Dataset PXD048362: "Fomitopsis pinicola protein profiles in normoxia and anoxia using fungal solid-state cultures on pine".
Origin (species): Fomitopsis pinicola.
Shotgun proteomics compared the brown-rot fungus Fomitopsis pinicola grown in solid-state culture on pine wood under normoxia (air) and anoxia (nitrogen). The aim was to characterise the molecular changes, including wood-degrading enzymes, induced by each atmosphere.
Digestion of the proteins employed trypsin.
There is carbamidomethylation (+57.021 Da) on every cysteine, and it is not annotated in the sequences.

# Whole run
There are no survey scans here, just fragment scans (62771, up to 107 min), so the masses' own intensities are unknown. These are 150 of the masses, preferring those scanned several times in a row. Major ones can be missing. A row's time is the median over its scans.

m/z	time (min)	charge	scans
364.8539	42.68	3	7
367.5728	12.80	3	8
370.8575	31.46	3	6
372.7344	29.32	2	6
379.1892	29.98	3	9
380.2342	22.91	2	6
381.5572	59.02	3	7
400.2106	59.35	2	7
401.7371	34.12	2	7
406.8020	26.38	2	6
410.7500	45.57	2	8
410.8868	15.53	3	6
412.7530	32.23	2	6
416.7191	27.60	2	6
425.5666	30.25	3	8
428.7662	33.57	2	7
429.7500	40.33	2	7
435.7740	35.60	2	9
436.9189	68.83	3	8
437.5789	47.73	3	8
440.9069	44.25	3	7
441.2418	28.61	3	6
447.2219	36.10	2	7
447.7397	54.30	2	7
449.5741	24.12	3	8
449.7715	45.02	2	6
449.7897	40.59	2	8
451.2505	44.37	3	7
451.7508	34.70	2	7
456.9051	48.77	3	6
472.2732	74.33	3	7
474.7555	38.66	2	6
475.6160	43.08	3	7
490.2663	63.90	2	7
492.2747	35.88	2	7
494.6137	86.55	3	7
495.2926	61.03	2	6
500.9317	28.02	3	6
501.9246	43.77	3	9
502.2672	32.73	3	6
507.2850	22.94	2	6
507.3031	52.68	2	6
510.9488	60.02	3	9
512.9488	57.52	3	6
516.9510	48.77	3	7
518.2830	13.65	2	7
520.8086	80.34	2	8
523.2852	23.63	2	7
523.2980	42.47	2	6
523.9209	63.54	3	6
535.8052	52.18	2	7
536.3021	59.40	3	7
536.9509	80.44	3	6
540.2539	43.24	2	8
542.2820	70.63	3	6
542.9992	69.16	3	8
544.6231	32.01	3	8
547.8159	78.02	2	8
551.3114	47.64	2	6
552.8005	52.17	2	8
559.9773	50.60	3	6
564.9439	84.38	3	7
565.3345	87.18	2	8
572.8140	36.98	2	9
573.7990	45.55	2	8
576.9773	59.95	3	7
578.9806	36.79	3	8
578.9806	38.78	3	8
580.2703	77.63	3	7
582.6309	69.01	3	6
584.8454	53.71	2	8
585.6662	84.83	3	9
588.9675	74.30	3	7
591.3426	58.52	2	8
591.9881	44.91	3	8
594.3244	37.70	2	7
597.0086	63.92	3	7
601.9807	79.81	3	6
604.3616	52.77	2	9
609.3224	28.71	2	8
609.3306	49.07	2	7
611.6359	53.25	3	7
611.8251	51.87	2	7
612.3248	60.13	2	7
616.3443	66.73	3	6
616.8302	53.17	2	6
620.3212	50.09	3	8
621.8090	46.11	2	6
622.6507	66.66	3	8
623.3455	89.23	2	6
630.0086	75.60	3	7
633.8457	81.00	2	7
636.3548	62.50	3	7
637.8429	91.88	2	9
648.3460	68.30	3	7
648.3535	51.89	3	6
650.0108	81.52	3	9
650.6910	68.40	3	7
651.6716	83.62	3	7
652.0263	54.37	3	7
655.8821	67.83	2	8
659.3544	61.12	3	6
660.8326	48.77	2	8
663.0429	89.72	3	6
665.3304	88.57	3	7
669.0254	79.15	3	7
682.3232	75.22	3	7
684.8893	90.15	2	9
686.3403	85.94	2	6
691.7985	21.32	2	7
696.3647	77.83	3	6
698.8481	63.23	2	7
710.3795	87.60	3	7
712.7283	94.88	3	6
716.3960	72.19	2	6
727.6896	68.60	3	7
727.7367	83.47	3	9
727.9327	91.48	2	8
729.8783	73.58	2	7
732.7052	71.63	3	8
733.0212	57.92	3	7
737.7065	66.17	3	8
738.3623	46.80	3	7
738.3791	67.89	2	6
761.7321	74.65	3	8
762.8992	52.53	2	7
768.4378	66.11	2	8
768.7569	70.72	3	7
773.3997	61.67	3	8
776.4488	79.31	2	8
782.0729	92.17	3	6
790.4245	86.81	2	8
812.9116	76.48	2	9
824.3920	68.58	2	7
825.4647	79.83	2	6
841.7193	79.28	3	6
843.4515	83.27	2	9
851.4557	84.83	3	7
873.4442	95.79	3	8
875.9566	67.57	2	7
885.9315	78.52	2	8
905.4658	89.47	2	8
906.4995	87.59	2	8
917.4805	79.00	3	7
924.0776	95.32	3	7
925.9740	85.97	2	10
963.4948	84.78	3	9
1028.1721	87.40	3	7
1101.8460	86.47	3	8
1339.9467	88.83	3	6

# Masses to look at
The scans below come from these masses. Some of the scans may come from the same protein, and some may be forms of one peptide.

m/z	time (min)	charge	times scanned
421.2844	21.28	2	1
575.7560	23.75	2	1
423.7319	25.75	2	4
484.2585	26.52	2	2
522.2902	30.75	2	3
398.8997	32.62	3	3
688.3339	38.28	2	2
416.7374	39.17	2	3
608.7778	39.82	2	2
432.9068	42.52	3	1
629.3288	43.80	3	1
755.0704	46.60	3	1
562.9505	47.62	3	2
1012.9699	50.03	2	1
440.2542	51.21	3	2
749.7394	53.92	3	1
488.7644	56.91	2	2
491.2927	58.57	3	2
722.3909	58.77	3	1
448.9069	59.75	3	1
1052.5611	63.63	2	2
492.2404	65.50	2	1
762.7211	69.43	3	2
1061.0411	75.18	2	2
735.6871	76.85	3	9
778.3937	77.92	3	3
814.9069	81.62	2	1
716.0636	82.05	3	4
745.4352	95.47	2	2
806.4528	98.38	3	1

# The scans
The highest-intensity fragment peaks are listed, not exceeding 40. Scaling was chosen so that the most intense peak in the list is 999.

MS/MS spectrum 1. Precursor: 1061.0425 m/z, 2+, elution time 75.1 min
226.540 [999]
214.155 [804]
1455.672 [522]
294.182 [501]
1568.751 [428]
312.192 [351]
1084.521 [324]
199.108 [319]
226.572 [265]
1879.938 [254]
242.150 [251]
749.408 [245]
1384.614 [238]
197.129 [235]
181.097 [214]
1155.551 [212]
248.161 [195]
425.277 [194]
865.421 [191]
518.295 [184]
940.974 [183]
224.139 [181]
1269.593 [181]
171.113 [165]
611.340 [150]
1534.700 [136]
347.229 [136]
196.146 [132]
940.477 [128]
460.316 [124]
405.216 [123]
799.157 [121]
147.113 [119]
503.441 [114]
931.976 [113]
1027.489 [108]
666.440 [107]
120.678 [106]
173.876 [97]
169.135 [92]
Peak assignments: 147.11: y1, 248.16: y2, 347.23: y3, 460.32: y4, 749.41: y7, 1027.49: y9, 1084.52: y10, 1155.55: y11, 1269.59: y12, 1384.61: y13, 1455.67: y14, 1568.75: y15, 1879.94: y18, 940.48: y18 2+, 242.15: b2, 224.14: b2-H2O, 214.16: a2, 171.11: PT-CO internal, 181.10: PT-H2O internal, 199.11: PT internal, 294.18: IPT-H2O internal, 312.19: IPT internal, 425.28: IPTI internal, 611.34: PTILAD internal, 940.97: y18 2+ isotope
Plausible peptides:
* QIPTILADNAGYDSSDLVTK, probability 99%
From: CCT-beta (FOMPIDRAFT_1169112, S8EZH2, Fomitopsis schrenkii)

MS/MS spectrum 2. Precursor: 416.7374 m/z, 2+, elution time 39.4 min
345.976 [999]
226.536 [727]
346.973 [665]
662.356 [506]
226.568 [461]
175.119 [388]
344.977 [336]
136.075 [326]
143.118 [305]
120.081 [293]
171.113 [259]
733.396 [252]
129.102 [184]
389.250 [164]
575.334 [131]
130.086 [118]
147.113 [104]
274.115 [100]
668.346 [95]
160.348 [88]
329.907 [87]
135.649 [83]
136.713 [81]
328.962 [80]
Peak assignments: 175.12: y1, 389.25: y3, 575.33: y4, 662.36: y5, 733.40: y6, 171.11: b2, 143.12: a2
Plausible peptides:
* VASWLTR, probability 99%
From: GST N-terminal domain-containing protein (FOMPIDRAFT_1035256, S8FZQ2, Fomitopsis schrenkii)

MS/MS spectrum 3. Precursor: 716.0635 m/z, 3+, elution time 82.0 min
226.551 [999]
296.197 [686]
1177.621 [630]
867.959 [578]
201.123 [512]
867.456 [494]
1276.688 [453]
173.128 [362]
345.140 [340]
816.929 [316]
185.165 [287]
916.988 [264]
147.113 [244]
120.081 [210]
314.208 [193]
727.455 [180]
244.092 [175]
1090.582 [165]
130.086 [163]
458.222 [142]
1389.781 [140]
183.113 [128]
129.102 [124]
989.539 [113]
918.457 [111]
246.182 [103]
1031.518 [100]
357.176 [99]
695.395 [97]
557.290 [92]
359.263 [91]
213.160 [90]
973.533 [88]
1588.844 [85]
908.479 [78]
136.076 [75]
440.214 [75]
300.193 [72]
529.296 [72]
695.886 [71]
Peak assignments: 147.11: y1, 246.18: y2, 359.26: y3, 727.46: y6, 989.54: y8, 1090.58: y9, 1177.62: y10, 1276.69: y11, 1389.78: y12, 695.40: y12 2+, 816.93: y15 2+, 867.46: y16 2+, 916.99: y17 2+, 973.53: y18 2+, 201.12: b2, 314.21: b3, 129.10: y1-H2O, 130.09: y1-NH3, 908.48: y17-NH3 2+, 183.11: b2-H2O, 296.20: b3-H2O, 173.13: a2, 185.17: LV-CO internal, 213.16: LV internal, 244.09: GGE internal, 300.19: SLV internal, 345.14: TGGE internal, 357.18: GGEI internal, 120.08: immonium F, 867.96: y16 2+ isotope
Plausible peptides:
* LSLVTGGEIVSTFDRPDLVK, probability 99%
From: CCT-beta (FOMPIDRAFT_1169112, S8EZH2, Fomitopsis schrenkii)

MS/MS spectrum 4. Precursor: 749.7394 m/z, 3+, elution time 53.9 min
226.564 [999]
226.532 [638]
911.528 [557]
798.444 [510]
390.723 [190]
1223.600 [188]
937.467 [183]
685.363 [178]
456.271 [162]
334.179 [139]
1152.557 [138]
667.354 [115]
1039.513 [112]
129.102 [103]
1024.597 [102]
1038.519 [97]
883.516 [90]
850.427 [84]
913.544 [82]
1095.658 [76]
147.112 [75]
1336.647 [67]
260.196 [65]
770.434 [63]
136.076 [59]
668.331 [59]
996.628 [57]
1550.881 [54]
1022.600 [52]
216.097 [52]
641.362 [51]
Peak assignments: 147.11: y1, 260.20: y2, 850.43: y7, 937.47: y8, 1038.52: y9, 1152.56: y10, 1223.60: y11, 685.36: b6, 798.44: b7, 911.53: b8, 456.27: b8 2+, 1024.60: b9, 1095.66: b10, 129.10: y1-H2O, 667.35: b6-H2O, 668.33: b6-NH3, 334.18: b6-H2O 2+, 390.72: b7-H2O 2+, 216.10: NT internal, 1039.51: y9 isotope
Plausible peptides:
* RLENATILIANTSMDTDKIK, probability 99%
From: CCT-beta (FOMPIDRAFT_1169112, S8EZH2, Fomitopsis schrenkii)

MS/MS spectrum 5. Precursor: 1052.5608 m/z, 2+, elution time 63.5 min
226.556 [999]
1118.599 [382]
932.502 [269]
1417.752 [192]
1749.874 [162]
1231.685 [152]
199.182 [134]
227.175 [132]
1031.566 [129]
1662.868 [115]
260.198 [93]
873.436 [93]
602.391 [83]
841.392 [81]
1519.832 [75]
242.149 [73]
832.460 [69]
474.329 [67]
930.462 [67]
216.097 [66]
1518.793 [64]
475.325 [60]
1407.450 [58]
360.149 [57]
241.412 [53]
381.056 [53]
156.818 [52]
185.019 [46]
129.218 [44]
Peak assignments: 260.20: y2, 474.33: y4, 602.39: y6, 932.50: y9, 1031.57: y10, 1118.60: y11, 1231.69: y12, 1417.75: y14, 1518.79: y15, 1662.87: y17, 1749.87: y18, 227.18: b2, 873.44: b9, 930.46: y19-H2O 2+, 199.18: a2, 216.10: QS internal, 242.15: LQ internal, 360.15: QSGS internal
Plausible peptides:
* ILQSGSTGEISVTNDGATILK, probability 99%
From: CCT-beta (FOMPIDRAFT_1169112, S8EZH2, Fomitopsis schrenkii)

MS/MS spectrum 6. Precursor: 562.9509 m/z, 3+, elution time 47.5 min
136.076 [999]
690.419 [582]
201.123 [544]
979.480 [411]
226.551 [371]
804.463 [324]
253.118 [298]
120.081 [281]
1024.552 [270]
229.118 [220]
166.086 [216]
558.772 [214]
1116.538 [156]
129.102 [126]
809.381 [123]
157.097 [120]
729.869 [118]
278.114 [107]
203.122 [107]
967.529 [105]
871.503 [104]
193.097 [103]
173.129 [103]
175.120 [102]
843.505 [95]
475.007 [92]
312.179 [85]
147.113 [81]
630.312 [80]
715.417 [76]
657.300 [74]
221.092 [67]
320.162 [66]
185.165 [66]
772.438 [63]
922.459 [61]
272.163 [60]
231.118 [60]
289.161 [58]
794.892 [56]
Peak assignments: 175.12: y1, 289.16: y2, 809.38: y6, 922.46: y7, 979.48: y8, 1116.54: y9, 558.77: y9 2+, 729.87: y13 2+, 229.12: b2, 201.12: a2, 272.16: SIA internal, 120.08: immonium F
Plausible peptides:
* VESIAAHGINCFVNR, probability 99%
From: CCT-beta (FOMPIDRAFT_1169112, S8EZH2, Fomitopsis schrenkii)

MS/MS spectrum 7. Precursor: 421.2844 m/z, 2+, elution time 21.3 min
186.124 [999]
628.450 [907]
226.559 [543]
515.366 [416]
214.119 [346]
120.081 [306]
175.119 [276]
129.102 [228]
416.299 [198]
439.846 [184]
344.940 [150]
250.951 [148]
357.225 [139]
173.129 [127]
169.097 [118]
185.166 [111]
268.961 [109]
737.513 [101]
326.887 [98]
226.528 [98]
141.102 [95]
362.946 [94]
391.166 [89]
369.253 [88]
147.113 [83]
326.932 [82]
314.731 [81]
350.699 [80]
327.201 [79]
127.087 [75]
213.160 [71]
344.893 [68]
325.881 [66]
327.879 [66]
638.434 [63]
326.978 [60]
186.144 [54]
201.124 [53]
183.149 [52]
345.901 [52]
Peak assignments: 175.12: y1, 416.30: y3, 515.37: y4, 628.45: y5, 314.73: y5 2+, 214.12: b2, 327.20: b3, 186.12: a2, 185.17: VL-CO internal, 213.16: VL internal
Plausible peptides:
* NVLVLKR, probability 85%
* another sequence or form, probability 15%
From: GST N-terminal domain-containing protein (FOMPIDRAFT_1035256, S8FZQ2, Fomitopsis schrenkii)

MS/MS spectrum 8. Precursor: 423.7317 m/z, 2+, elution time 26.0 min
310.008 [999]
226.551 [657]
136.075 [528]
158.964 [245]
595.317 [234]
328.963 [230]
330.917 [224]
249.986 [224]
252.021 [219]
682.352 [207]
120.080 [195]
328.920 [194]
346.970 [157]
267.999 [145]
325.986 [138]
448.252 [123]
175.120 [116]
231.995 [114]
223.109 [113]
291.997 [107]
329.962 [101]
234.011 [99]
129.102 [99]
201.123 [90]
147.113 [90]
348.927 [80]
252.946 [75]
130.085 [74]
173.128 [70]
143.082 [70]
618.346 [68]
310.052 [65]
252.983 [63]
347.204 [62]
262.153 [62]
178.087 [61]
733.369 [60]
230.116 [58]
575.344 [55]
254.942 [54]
Peak assignments: -
Plausible peptides: not identified

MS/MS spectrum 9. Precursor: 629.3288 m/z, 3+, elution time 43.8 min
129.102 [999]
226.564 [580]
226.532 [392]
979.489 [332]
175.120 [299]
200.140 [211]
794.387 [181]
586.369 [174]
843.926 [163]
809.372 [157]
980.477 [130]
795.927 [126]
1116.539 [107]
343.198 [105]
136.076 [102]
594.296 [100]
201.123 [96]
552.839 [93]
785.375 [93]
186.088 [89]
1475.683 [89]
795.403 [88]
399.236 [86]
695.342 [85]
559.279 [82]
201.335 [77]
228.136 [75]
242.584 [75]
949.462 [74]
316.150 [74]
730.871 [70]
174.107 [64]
Relative to scan 6, the neutral mass is about 199.13 Da heavier. Recurring here: that scan's y1, y6, y8 and y9.
Peak assignments: 175.12: y1, 695.34: y5, 809.37: y6, 979.49: y8, 1116.54: y9, 594.30: y10 2+, 794.39: y14 2+, 843.93: y15 2+, 200.14: b2, 785.38: y14-H2O 2+, 316.15: VES internal, 343.20: SIAA internal
Plausible peptides:
* AKVESIAAHGINCFVNR, probability 99%
From: CCT-beta (FOMPIDRAFT_1169112, S8EZH2, Fomitopsis schrenkii)

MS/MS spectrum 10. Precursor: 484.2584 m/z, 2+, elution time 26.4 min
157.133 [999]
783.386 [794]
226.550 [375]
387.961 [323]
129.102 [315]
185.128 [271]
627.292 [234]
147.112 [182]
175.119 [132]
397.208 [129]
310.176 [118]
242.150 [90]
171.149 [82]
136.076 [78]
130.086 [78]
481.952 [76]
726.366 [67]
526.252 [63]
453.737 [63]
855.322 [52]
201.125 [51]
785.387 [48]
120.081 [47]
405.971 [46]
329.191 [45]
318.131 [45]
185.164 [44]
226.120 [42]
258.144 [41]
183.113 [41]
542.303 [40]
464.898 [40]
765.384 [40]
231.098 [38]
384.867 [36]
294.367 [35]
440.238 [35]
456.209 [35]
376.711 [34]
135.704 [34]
Peak assignments: 147.11: y1, 310.18: y2, 397.21: y3, 526.25: y4, 627.29: y5, 726.37: y6, 783.39: y7, 185.13: b2, 242.15: b3, 129.10: y1-H2O, 130.09: y1-NH3, 765.38: y7-H2O, 157.13: a2, 183.11: VT-H2O internal, 201.13: VT internal, 231.10: TE internal, 258.14: GVT internal, 318.13: TES internal, 136.08: immonium Y
Plausible peptides:
* ALGVTESYK, probability 99%
From: CCT-beta (FOMPIDRAFT_1169112, S8EZH2, Fomitopsis schrenkii)

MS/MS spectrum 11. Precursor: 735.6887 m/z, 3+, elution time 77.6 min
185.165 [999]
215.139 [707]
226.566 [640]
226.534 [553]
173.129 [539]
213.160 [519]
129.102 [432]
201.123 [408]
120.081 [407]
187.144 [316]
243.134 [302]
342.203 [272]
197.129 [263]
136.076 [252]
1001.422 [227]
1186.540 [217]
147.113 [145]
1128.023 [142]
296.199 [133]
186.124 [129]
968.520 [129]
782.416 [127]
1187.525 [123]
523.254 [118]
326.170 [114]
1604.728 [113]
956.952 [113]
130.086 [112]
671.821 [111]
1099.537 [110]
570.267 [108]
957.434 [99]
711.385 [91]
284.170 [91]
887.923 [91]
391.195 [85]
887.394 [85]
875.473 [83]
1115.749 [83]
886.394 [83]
Peak assignments: 147.11: y1, 284.17: y2, 711.39: y7, 782.42: y8, 968.52: y10, 1099.54: y11, 201.12: b2, 129.10: y1-H2O, 130.09: y1-NH3, 296.20: b3-H2O, 173.13: a2
Plausible peptides:
* TVLGGGCSEMLMSVAVDAAAHK selected as M+1, probability 90%
From: CCT-beta (FOMPIDRAFT_1169112, S8EZH2, Fomitopsis schrenkii)

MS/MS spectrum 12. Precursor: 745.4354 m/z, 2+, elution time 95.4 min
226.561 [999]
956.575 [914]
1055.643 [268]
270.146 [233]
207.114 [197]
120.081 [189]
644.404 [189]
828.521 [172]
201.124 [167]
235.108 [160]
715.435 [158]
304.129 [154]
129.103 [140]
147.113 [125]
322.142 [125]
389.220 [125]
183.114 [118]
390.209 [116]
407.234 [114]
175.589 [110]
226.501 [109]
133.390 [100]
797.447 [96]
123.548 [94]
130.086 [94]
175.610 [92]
Peak assignments: 147.11: y1, 644.40: y6, 715.44: y7, 828.52: y8, 956.58: y10, 1055.64: y11, 201.12: b2, 129.10: y1-H2O, 130.09: y1-NH3, 183.11: b2-H2O, 270.15: b3-H2O, 207.11: SF-CO internal, 235.11: SF internal, 304.13: SSF-H2O internal, 322.14: SSF internal, 120.08: immonium F
Plausible peptides:
* LSSFVGALALGDLVK, probability 99%
From: CCT-beta (FOMPIDRAFT_1169112, S8EZH2, Fomitopsis schrenkii)

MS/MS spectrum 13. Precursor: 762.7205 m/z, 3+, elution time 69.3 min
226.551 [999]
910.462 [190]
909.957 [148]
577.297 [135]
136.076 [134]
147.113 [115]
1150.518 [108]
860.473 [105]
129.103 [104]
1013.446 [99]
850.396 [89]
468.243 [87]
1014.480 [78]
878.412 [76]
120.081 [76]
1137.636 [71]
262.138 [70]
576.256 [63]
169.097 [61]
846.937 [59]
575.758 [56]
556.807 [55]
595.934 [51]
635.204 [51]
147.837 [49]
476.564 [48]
Peak assignments: 147.11: y1, 262.14: y2, 577.30: y5, 850.40: y8, 1013.45: y9, 1150.52: y10, 575.76: y10 2+, 909.96: y16 2+, 468.24: b5, 860.47: b9, 129.10: y1-H2O, 120.08: immonium F, 136.08: immonium Y, 576.26: y10 2+ isotope, 910.46: y16 2+ isotope
Plausible peptides:
* PPATTPPVVLYHYDASPFADK, probability 90%
From: GST N-terminal domain-containing protein (FOMPIDRAFT_1035256, S8FZQ2, Fomitopsis schrenkii)

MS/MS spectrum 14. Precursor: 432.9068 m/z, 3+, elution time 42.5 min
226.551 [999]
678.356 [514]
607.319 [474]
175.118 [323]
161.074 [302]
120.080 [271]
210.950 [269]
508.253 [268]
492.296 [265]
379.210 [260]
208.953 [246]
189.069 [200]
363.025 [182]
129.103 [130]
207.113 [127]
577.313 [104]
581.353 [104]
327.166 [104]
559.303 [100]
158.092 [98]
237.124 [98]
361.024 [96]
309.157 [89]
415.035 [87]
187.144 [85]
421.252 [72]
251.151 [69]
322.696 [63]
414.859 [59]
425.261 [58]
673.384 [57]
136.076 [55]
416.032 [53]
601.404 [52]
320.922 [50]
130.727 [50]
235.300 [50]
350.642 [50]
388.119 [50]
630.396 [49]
Peak assignments: 175.12: y1, 379.21: y3, 508.25: y4, 607.32: y5, 251.15: b2, 577.31: b5, 158.09: y1-NH3, 559.30: b5-H2O, 309.16: PQT-H2O internal, 327.17: PQT internal, 120.08: immonium F
Plausible peptides:
* IHPQTIVEGFR, probability 99%
From: CCT-beta (FOMPIDRAFT_1169112, S8EZH2, Fomitopsis schrenkii)

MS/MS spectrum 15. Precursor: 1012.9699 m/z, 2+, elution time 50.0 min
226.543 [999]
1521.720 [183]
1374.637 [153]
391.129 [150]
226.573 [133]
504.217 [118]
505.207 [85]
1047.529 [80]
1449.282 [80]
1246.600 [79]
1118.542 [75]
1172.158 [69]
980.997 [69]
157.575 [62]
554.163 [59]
Peak assignments: 1118.54: y10, 1246.60: y11, 1374.64: y13, 1521.72: y14, 391.13: b3, 504.22: b4
Plausible peptides:
* (+42.01)-SM(+15.99)NIFGAQATEEKAENAR, probability 90%
From: CCT-beta (FOMPIDRAFT_1169112, S8EZH2, Fomitopsis schrenkii)

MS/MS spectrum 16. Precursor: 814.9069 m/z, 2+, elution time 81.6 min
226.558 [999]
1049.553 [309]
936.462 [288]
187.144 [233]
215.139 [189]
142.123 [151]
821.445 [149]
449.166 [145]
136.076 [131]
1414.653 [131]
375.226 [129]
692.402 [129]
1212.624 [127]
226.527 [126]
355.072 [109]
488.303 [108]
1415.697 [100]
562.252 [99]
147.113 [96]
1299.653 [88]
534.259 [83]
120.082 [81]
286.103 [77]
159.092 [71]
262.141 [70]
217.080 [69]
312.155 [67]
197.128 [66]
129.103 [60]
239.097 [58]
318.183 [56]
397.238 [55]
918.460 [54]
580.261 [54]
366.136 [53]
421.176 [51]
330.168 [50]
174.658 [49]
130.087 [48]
Peak assignments: 147.11: y1, 262.14: y2, 375.23: y3, 488.30: y4, 692.40: y6, 821.45: y7, 936.46: y8, 1049.55: y9, 1212.62: y10, 1299.65: y11, 1414.65: y12, 215.14: b2, 330.17: b3, 580.26: b5, 129.10: y1-H2O, 130.09: y1-NH3, 918.46: y8-H2O, 197.13: b2-H2O, 312.16: b3-H2O, 562.25: b5-H2O, 187.14: a2, 217.08: TD internal, 318.18: GFI internal, 449.17: DEGF internal, 120.08: immonium F, 136.08: immonium Y
Plausible peptides:
* LTDSYLDEGFILDK, probability 99%
From: CCT-beta (FOMPIDRAFT_1169112, S8EZH2, Fomitopsis schrenkii)

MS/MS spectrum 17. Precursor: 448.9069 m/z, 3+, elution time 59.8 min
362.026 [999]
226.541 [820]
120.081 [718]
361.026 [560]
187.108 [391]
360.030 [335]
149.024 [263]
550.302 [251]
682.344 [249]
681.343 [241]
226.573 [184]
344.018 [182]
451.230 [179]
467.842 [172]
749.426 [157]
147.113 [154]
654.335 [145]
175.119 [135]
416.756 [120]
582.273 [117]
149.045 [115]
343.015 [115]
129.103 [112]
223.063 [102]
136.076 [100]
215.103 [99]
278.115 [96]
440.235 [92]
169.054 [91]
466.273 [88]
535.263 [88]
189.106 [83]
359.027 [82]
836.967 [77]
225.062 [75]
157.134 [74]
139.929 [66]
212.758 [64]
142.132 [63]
Peak assignments: 175.12: y1, 451.23: y3, 550.30: y4, 535.26: b5, 120.08: immonium F, 136.08: immonium Y
Plausible peptides:
* SRGYAFIVFER, probability 95%
From: RRM domain-containing protein (FOMPIDRAFT_1135839, S8F3U4, Fomitopsis schrenkii)

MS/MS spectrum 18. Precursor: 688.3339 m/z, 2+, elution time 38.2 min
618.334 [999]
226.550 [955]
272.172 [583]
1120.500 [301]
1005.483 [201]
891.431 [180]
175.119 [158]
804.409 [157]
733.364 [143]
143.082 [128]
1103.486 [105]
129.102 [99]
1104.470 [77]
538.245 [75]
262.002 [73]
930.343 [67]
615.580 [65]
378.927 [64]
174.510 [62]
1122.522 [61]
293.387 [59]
Peak assignments: 175.12: y1, 618.33: y5, 733.36: y6, 804.41: y7, 891.43: y8, 1005.48: y9, 1120.50: y10, 143.08: b2, 1103.49: y10-NH3
Plausible peptides:
* AAIDNSADPAQFR, probability 99%
From: CCT-beta (FOMPIDRAFT_1169112, S8EZH2, Fomitopsis schrenkii)

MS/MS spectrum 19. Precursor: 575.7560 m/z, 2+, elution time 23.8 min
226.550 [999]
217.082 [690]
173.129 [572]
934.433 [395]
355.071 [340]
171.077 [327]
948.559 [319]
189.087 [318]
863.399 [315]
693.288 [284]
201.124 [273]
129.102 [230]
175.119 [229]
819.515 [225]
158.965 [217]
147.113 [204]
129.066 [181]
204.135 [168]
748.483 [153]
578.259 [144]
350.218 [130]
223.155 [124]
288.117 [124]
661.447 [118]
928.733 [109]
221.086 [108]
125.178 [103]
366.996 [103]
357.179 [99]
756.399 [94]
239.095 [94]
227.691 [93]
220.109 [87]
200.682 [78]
Peak assignments: 147.11: y1, 204.14: y2, 578.26: y5, 693.29: y6, 863.40: y8, 934.43: y9, 217.08: b2, 288.12: b3, 129.10: y1-H2O, 189.09: a2, 357.18: DAGL internal
Plausible peptides:
* TDAGLDMNEGK, probability 99%
From: CCT-beta (FOMPIDRAFT_1169112, S8EZH2, Fomitopsis schrenkii)

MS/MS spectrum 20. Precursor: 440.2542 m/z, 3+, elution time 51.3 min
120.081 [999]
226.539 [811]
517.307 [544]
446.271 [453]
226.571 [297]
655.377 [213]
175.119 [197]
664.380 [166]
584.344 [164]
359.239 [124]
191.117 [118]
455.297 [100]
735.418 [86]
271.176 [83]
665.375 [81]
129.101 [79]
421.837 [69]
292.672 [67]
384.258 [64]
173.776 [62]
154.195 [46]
Peak assignments: 175.12: y1, 359.24: y3, 446.27: y4, 517.31: y5, 664.38: y6, 735.42: y7, 384.26: b4, 455.30: b5, 584.34: b6, 292.67: b6 2+, 655.38: b7, 271.18: y2-NH3, 120.08: immonium F
Plausible peptides:
* KALAAEAFASALR, probability 99%
From: CCT-beta (FOMPIDRAFT_1169112, S8EZH2, Fomitopsis schrenkii)

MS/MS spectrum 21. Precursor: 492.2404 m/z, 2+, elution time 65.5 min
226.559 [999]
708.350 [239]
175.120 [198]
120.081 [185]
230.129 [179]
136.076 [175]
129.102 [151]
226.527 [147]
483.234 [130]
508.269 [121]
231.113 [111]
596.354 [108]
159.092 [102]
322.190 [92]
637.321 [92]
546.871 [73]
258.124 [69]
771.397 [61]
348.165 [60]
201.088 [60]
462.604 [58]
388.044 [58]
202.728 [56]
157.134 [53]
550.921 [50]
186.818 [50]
Peak assignments: 175.12: y1, 322.19: y2, 508.27: y3, 708.35: y5, 258.12: b2-H2O, 483.23: parent-H2O 2+, 120.08: immonium F, 159.09: immonium W
Plausible peptides:
* QFAEWFR, probability 99%
From: C2H2-type domain-containing protein (FOMPIDRAFT_1022699, S8FX19, Fomitopsis schrenkii)

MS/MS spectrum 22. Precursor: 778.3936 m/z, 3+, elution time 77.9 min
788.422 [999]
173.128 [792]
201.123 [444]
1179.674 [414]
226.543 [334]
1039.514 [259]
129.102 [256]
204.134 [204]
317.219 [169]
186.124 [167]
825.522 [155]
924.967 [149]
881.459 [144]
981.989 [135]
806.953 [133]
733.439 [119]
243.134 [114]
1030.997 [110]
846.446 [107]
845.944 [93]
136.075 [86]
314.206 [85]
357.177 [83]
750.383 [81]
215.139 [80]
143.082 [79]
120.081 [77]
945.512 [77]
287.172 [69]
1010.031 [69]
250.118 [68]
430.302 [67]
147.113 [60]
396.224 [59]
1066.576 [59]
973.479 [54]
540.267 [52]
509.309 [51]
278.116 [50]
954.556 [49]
Peak assignments: 733.44: y6, 788.42: y13 2+, 845.94: y14 2+, 881.46: y15 2+, 924.97: y16 2+, 981.99: y17 2+, 1039.51: y18 2+, 143.08: b2, 973.48: y17-NH3 2+, 1031.00: y18-NH3 2+, 357.18: QDL internal, 120.08: immonium F, 846.45: y14 2+ isotope
Plausible peptides:
* AAIDNSADPAQFRQDLFNIAR, probability 90%
From: CCT-beta (FOMPIDRAFT_1169112, S8EZH2, Fomitopsis schrenkii)
Apparently also in the isolation window: SILENYFTGKPQEPANIIIGK/3 at m/z 778.09, with 147.11: y1, 201.12: b2, 204.13: y2, 314.21: b3, 317.22: y3, 430.30: y4, 825.52: y8, 1179.67: y11

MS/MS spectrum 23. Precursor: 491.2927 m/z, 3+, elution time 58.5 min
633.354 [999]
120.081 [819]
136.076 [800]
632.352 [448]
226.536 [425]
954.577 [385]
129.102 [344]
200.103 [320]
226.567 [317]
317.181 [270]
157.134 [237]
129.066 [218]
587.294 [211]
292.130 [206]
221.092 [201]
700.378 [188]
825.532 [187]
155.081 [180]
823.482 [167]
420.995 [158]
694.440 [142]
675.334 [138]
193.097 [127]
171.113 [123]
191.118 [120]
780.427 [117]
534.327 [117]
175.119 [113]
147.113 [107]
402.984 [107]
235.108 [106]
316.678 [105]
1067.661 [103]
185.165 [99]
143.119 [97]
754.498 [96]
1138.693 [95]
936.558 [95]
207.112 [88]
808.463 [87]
Peak assignments: 754.50: y7, 825.53: y8, 954.58: y9, 1067.66: y10, 1138.69: y11, 171.11: b2, 936.56: y9-H2O, 143.12: a2, 292.13: GYA internal, 136.08: immonium Y
Plausible peptides:
* LGYAIEAGRLPAKL, probability 90%
From: GST N-terminal domain-containing protein (FOMPIDRAFT_1035256, S8FZQ2, Fomitopsis schrenkii)

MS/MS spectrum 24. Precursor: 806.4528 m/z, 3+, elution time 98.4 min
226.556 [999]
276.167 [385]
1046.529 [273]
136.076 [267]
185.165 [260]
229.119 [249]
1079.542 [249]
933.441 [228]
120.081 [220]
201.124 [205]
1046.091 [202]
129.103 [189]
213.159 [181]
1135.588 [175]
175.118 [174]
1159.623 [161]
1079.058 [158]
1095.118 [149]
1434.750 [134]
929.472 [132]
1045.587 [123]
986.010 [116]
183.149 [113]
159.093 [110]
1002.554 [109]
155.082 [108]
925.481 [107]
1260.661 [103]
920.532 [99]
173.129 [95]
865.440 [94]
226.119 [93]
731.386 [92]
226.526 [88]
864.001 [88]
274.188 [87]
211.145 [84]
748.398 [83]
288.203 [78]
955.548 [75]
Peak assignments: 175.12: y1, 864.00: y15 2+, 920.53: y16 2+, 1045.59: y18 2+, 1095.12: y19 2+, 1159.62: y20 2+, 229.12: b2, 201.12: a2, 136.08: immonium Y, 1046.09: y18 2+ isotope
Plausible peptides:
* VEVSYILPRPELADLLGITYR, probability 90%
From: GST N-terminal domain-containing protein (FOMPIDRAFT_1035256, S8FZQ2, Fomitopsis schrenkii)

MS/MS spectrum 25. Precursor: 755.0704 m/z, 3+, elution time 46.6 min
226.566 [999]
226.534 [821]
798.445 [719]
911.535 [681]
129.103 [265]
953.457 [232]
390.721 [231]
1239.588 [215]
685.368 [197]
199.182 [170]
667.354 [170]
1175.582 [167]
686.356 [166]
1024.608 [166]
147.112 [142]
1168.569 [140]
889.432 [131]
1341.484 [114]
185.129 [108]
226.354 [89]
Compared with scan 4, this peptide measures about 15.99 Da heavier. Shared peaks include scan 4's b6, b7, b8, b9 and y1. Moved by the same mass: that scan's y8 to 953.46, y10 to 1168.57, y11 to 1239.59.
Peak assignments: 147.11: y1, 953.46: y8, 1168.57: y10, 1239.59: y11, 685.37: b6, 798.45: b7, 911.54: b8, 1024.61: b9, 129.10: y1-H2O, 1175.58: y11-CH4SO, 667.35: b6-H2O, 390.72: b7-H2O 2+, 185.13: IA internal
Plausible peptides:
* RLENATILIANTSM(+15.99)DTDKIK, probability 90%
From: CCT-beta (FOMPIDRAFT_1169112, S8EZH2, Fomitopsis schrenkii)

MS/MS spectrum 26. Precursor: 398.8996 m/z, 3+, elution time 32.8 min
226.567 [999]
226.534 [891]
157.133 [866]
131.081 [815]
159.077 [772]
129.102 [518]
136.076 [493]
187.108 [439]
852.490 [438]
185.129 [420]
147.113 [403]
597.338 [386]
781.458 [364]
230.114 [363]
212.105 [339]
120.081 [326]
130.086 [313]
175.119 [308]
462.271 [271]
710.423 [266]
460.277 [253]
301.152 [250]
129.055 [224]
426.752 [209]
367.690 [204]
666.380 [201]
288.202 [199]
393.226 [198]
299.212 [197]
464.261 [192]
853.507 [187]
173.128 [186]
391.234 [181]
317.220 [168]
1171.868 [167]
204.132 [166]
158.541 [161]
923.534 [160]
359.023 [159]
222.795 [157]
Peak assignments: 147.11: y1, 460.28: y4, 597.34: y5, 710.42: y6, 781.46: y7, 391.23: y7 2+, 852.49: y8, 426.75: y8 2+, 923.53: y9, 462.27: y9 2+, 185.13: b2, 129.10: y1-H2O, 130.09: y1-NH3, 157.13: a2, 393.23: parent-NH3 3+, 212.11: ASA-H2O internal, 230.11: ASA internal, 301.15: ASAA internal
Plausible peptides:
* IASAAALHALEK, probability 99%
From: CCT-beta (FOMPIDRAFT_1169112, S8EZH2, Fomitopsis schrenkii)

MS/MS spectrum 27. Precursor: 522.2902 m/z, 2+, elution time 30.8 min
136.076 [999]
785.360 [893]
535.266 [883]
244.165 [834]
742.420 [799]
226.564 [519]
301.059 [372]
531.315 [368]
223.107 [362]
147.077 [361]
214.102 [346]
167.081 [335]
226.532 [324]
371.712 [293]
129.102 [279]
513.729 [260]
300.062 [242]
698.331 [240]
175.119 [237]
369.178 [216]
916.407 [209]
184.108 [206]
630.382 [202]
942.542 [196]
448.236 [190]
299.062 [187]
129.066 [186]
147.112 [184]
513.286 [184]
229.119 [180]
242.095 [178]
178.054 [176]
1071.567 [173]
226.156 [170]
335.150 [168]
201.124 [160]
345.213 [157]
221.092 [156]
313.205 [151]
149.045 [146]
Peak assignments: 147.11: y1, 244.17: y2, 345.21: y3, 531.32: y5, 630.38: y6, 129.10: y1-H2O, 226.16: y2-H2O, 513.29: parent-H2O 2+
Plausible peptides:
* QGDLVSVTPK, probability 99%
From: GST N-terminal domain-containing protein (FOMPIDRAFT_1035256, S8FZQ2, Fomitopsis schrenkii)
Apparently also in the isolation window: QMSYSLCR/2 at m/z 522.73, with 175.12: y1, 335.15: y2, 448.24: y3, 535.27: y4, 698.33: y5, 785.36: y6, 916.41: y7

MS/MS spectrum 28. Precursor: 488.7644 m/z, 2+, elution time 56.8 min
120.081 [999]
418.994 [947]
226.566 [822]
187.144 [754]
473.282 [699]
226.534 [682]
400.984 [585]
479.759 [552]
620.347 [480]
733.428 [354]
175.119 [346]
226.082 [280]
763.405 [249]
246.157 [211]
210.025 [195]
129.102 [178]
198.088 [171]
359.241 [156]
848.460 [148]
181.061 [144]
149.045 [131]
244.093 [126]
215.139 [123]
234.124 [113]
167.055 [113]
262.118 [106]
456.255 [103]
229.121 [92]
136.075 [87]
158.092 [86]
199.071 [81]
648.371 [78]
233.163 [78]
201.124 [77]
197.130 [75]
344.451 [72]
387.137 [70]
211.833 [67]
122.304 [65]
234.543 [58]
Peak assignments: 175.12: y1, 246.16: y2, 359.24: y3, 473.28: y4, 620.35: y5, 733.43: y6, 848.46: y7, 244.09: b2, 158.09: y1-NH3, 456.26: y4-NH3, 226.08: b2-H2O, 479.76: parent-H2O 2+, 234.12: FN-CO internal, 262.12: FN internal, 120.08: immonium F
Plausible peptides:
* QDLFNIAR, probability 99%
From: CCT-beta (FOMPIDRAFT_1169112, S8EZH2, Fomitopsis schrenkii)

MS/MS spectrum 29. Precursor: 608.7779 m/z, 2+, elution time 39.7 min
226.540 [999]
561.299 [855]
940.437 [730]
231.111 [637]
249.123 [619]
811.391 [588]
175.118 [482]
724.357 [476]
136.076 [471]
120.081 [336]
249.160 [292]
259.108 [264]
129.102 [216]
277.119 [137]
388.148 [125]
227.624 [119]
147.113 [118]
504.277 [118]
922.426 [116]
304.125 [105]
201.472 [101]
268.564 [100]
Peak assignments: 175.12: y1, 504.28: y4, 561.30: y5, 724.36: y6, 811.39: y7, 940.44: y8, 277.12: b2, 922.43: y8-H2O, 259.11: b2-H2O, 388.15: b3-H2O, 249.12: a2, 120.08: immonium F, 136.08: immonium Y
Plausible peptides:
* EFESYGSIER, probability 99%
From: RRM domain-containing protein (FOMPIDRAFT_1135839, S8F3U4, Fomitopsis schrenkii)

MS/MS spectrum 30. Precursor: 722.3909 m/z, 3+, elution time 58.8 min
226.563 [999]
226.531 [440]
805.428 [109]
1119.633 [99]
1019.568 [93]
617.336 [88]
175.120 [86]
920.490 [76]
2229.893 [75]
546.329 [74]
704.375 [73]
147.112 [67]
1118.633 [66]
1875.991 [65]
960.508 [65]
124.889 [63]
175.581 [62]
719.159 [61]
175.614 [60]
Peak assignments: 175.12: y1, 617.34: y7, 704.38: y8, 805.43: y9, 920.49: b8, 1019.57: b9, 1118.63: b10
Plausible peptides:
* LLALNHEEVVIETSGSAGAVR, probability 90%
From: GST N-terminal domain-containing protein (FOMPIDRAFT_1035256, S8FZQ2, Fomitopsis schrenkii)

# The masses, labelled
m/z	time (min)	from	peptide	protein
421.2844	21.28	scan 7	NVLVLKR	GST N-terminal domain-containing protein (S8FZQ2)
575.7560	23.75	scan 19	TDAGLDMNEGK	CCT-beta (S8EZH2)
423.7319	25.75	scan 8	unassigned	-
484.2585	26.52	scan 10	ALGVTESYK	CCT-beta (S8EZH2)
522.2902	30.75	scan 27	QGDLVSVTPK	GST N-terminal domain-containing protein (S8FZQ2)
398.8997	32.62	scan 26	IASAAALHALEK	CCT-beta (S8EZH2)
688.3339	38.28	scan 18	AAIDNSADPAQFR	CCT-beta (S8EZH2)
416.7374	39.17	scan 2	VASWLTR	GST N-terminal domain-containing protein (S8FZQ2)
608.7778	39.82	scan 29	EFESYGSIER	RRM domain-containing protein (S8F3U4)
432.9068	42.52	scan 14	IHPQTIVEGFR	CCT-beta (S8EZH2)
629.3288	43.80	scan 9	AKVESIAAHGINCFVNR	CCT-beta (S8EZH2)
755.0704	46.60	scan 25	RLENATILIANTSM(+15.99)DTDKIK	CCT-beta (S8EZH2)
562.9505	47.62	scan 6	VESIAAHGINCFVNR	CCT-beta (S8EZH2)
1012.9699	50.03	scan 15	(+42.01)-SM(+15.99)NIFGAQATEEKAENAR	CCT-beta (S8EZH2)
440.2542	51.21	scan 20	KALAAEAFASALR	CCT-beta (S8EZH2)
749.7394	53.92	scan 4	RLENATILIANTSMDTDKIK	CCT-beta (S8EZH2)
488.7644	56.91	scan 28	QDLFNIAR	CCT-beta (S8EZH2)
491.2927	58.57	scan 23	LGYAIEAGRLPAKL	GST N-terminal domain-containing protein (S8FZQ2)
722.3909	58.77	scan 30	LLALNHEEVVIETSGSAGAVR	GST N-terminal domain-containing protein (S8FZQ2)
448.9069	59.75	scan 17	SRGYAFIVFER	RRM domain-containing protein (S8F3U4)
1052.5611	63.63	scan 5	ILQSGSTGEISVTNDGATILK	CCT-beta (S8EZH2)
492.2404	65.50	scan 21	QFAEWFR	C2H2-type domain-containing protein (S8FX19)
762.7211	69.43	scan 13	PPATTPPVVLYHYDASPFADK	GST N-terminal domain-containing protein (S8FZQ2)
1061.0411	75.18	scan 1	QIPTILADNAGYDSSDLVTK	CCT-beta (S8EZH2)
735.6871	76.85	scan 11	TVLGGGCSEMLMSVAVDAAAHK selected as M+1	CCT-beta (S8EZH2)
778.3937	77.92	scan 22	AAIDNSADPAQFRQDLFNIAR	CCT-beta (S8EZH2)
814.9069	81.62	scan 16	LTDSYLDEGFILDK	CCT-beta (S8EZH2)
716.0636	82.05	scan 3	LSLVTGGEIVSTFDRPDLVK	CCT-beta (S8EZH2)
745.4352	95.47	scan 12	LSSFVGALALGDLVK	CCT-beta (S8EZH2)
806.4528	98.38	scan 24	VEVSYILPRPELADLLGITYR	GST N-terminal domain-containing protein (S8FZQ2)

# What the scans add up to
- Scans 1, 3, 4, 5, 6, 9, 10, 11, 12, 14, 15, 16, 18, 19, 20, 22, 25, 26 and 28: 18 peptides of CCT-beta (FOMPIDRAFT_1169112, S8EZH2, Fomitopsis schrenkii). These scans cover residues 2-34, 45-65, 114-157, 202-215, 224-243, 270-286, 316-335, 399-420, 425-457, 467-477 and 483-491 of its 524 residues.
- Scans 2, 7, 13, 23, 24, 27 and 30: 7 peptides of GST N-terminal domain-containing protein (FOMPIDRAFT_1035256, S8FZQ2, Fomitopsis schrenkii). These scans cover residues 2-22, 25-31, 37-57, 199-205, 256-265, 276-296 and 302-315 of its 315 residues.
- Scans 17 and 29: 2 peptides of RRM domain-containing protein (FOMPIDRAFT_1135839, S8F3U4, Fomitopsis schrenkii). These scans cover residues 137-146 and 157-167 of its 196 residues.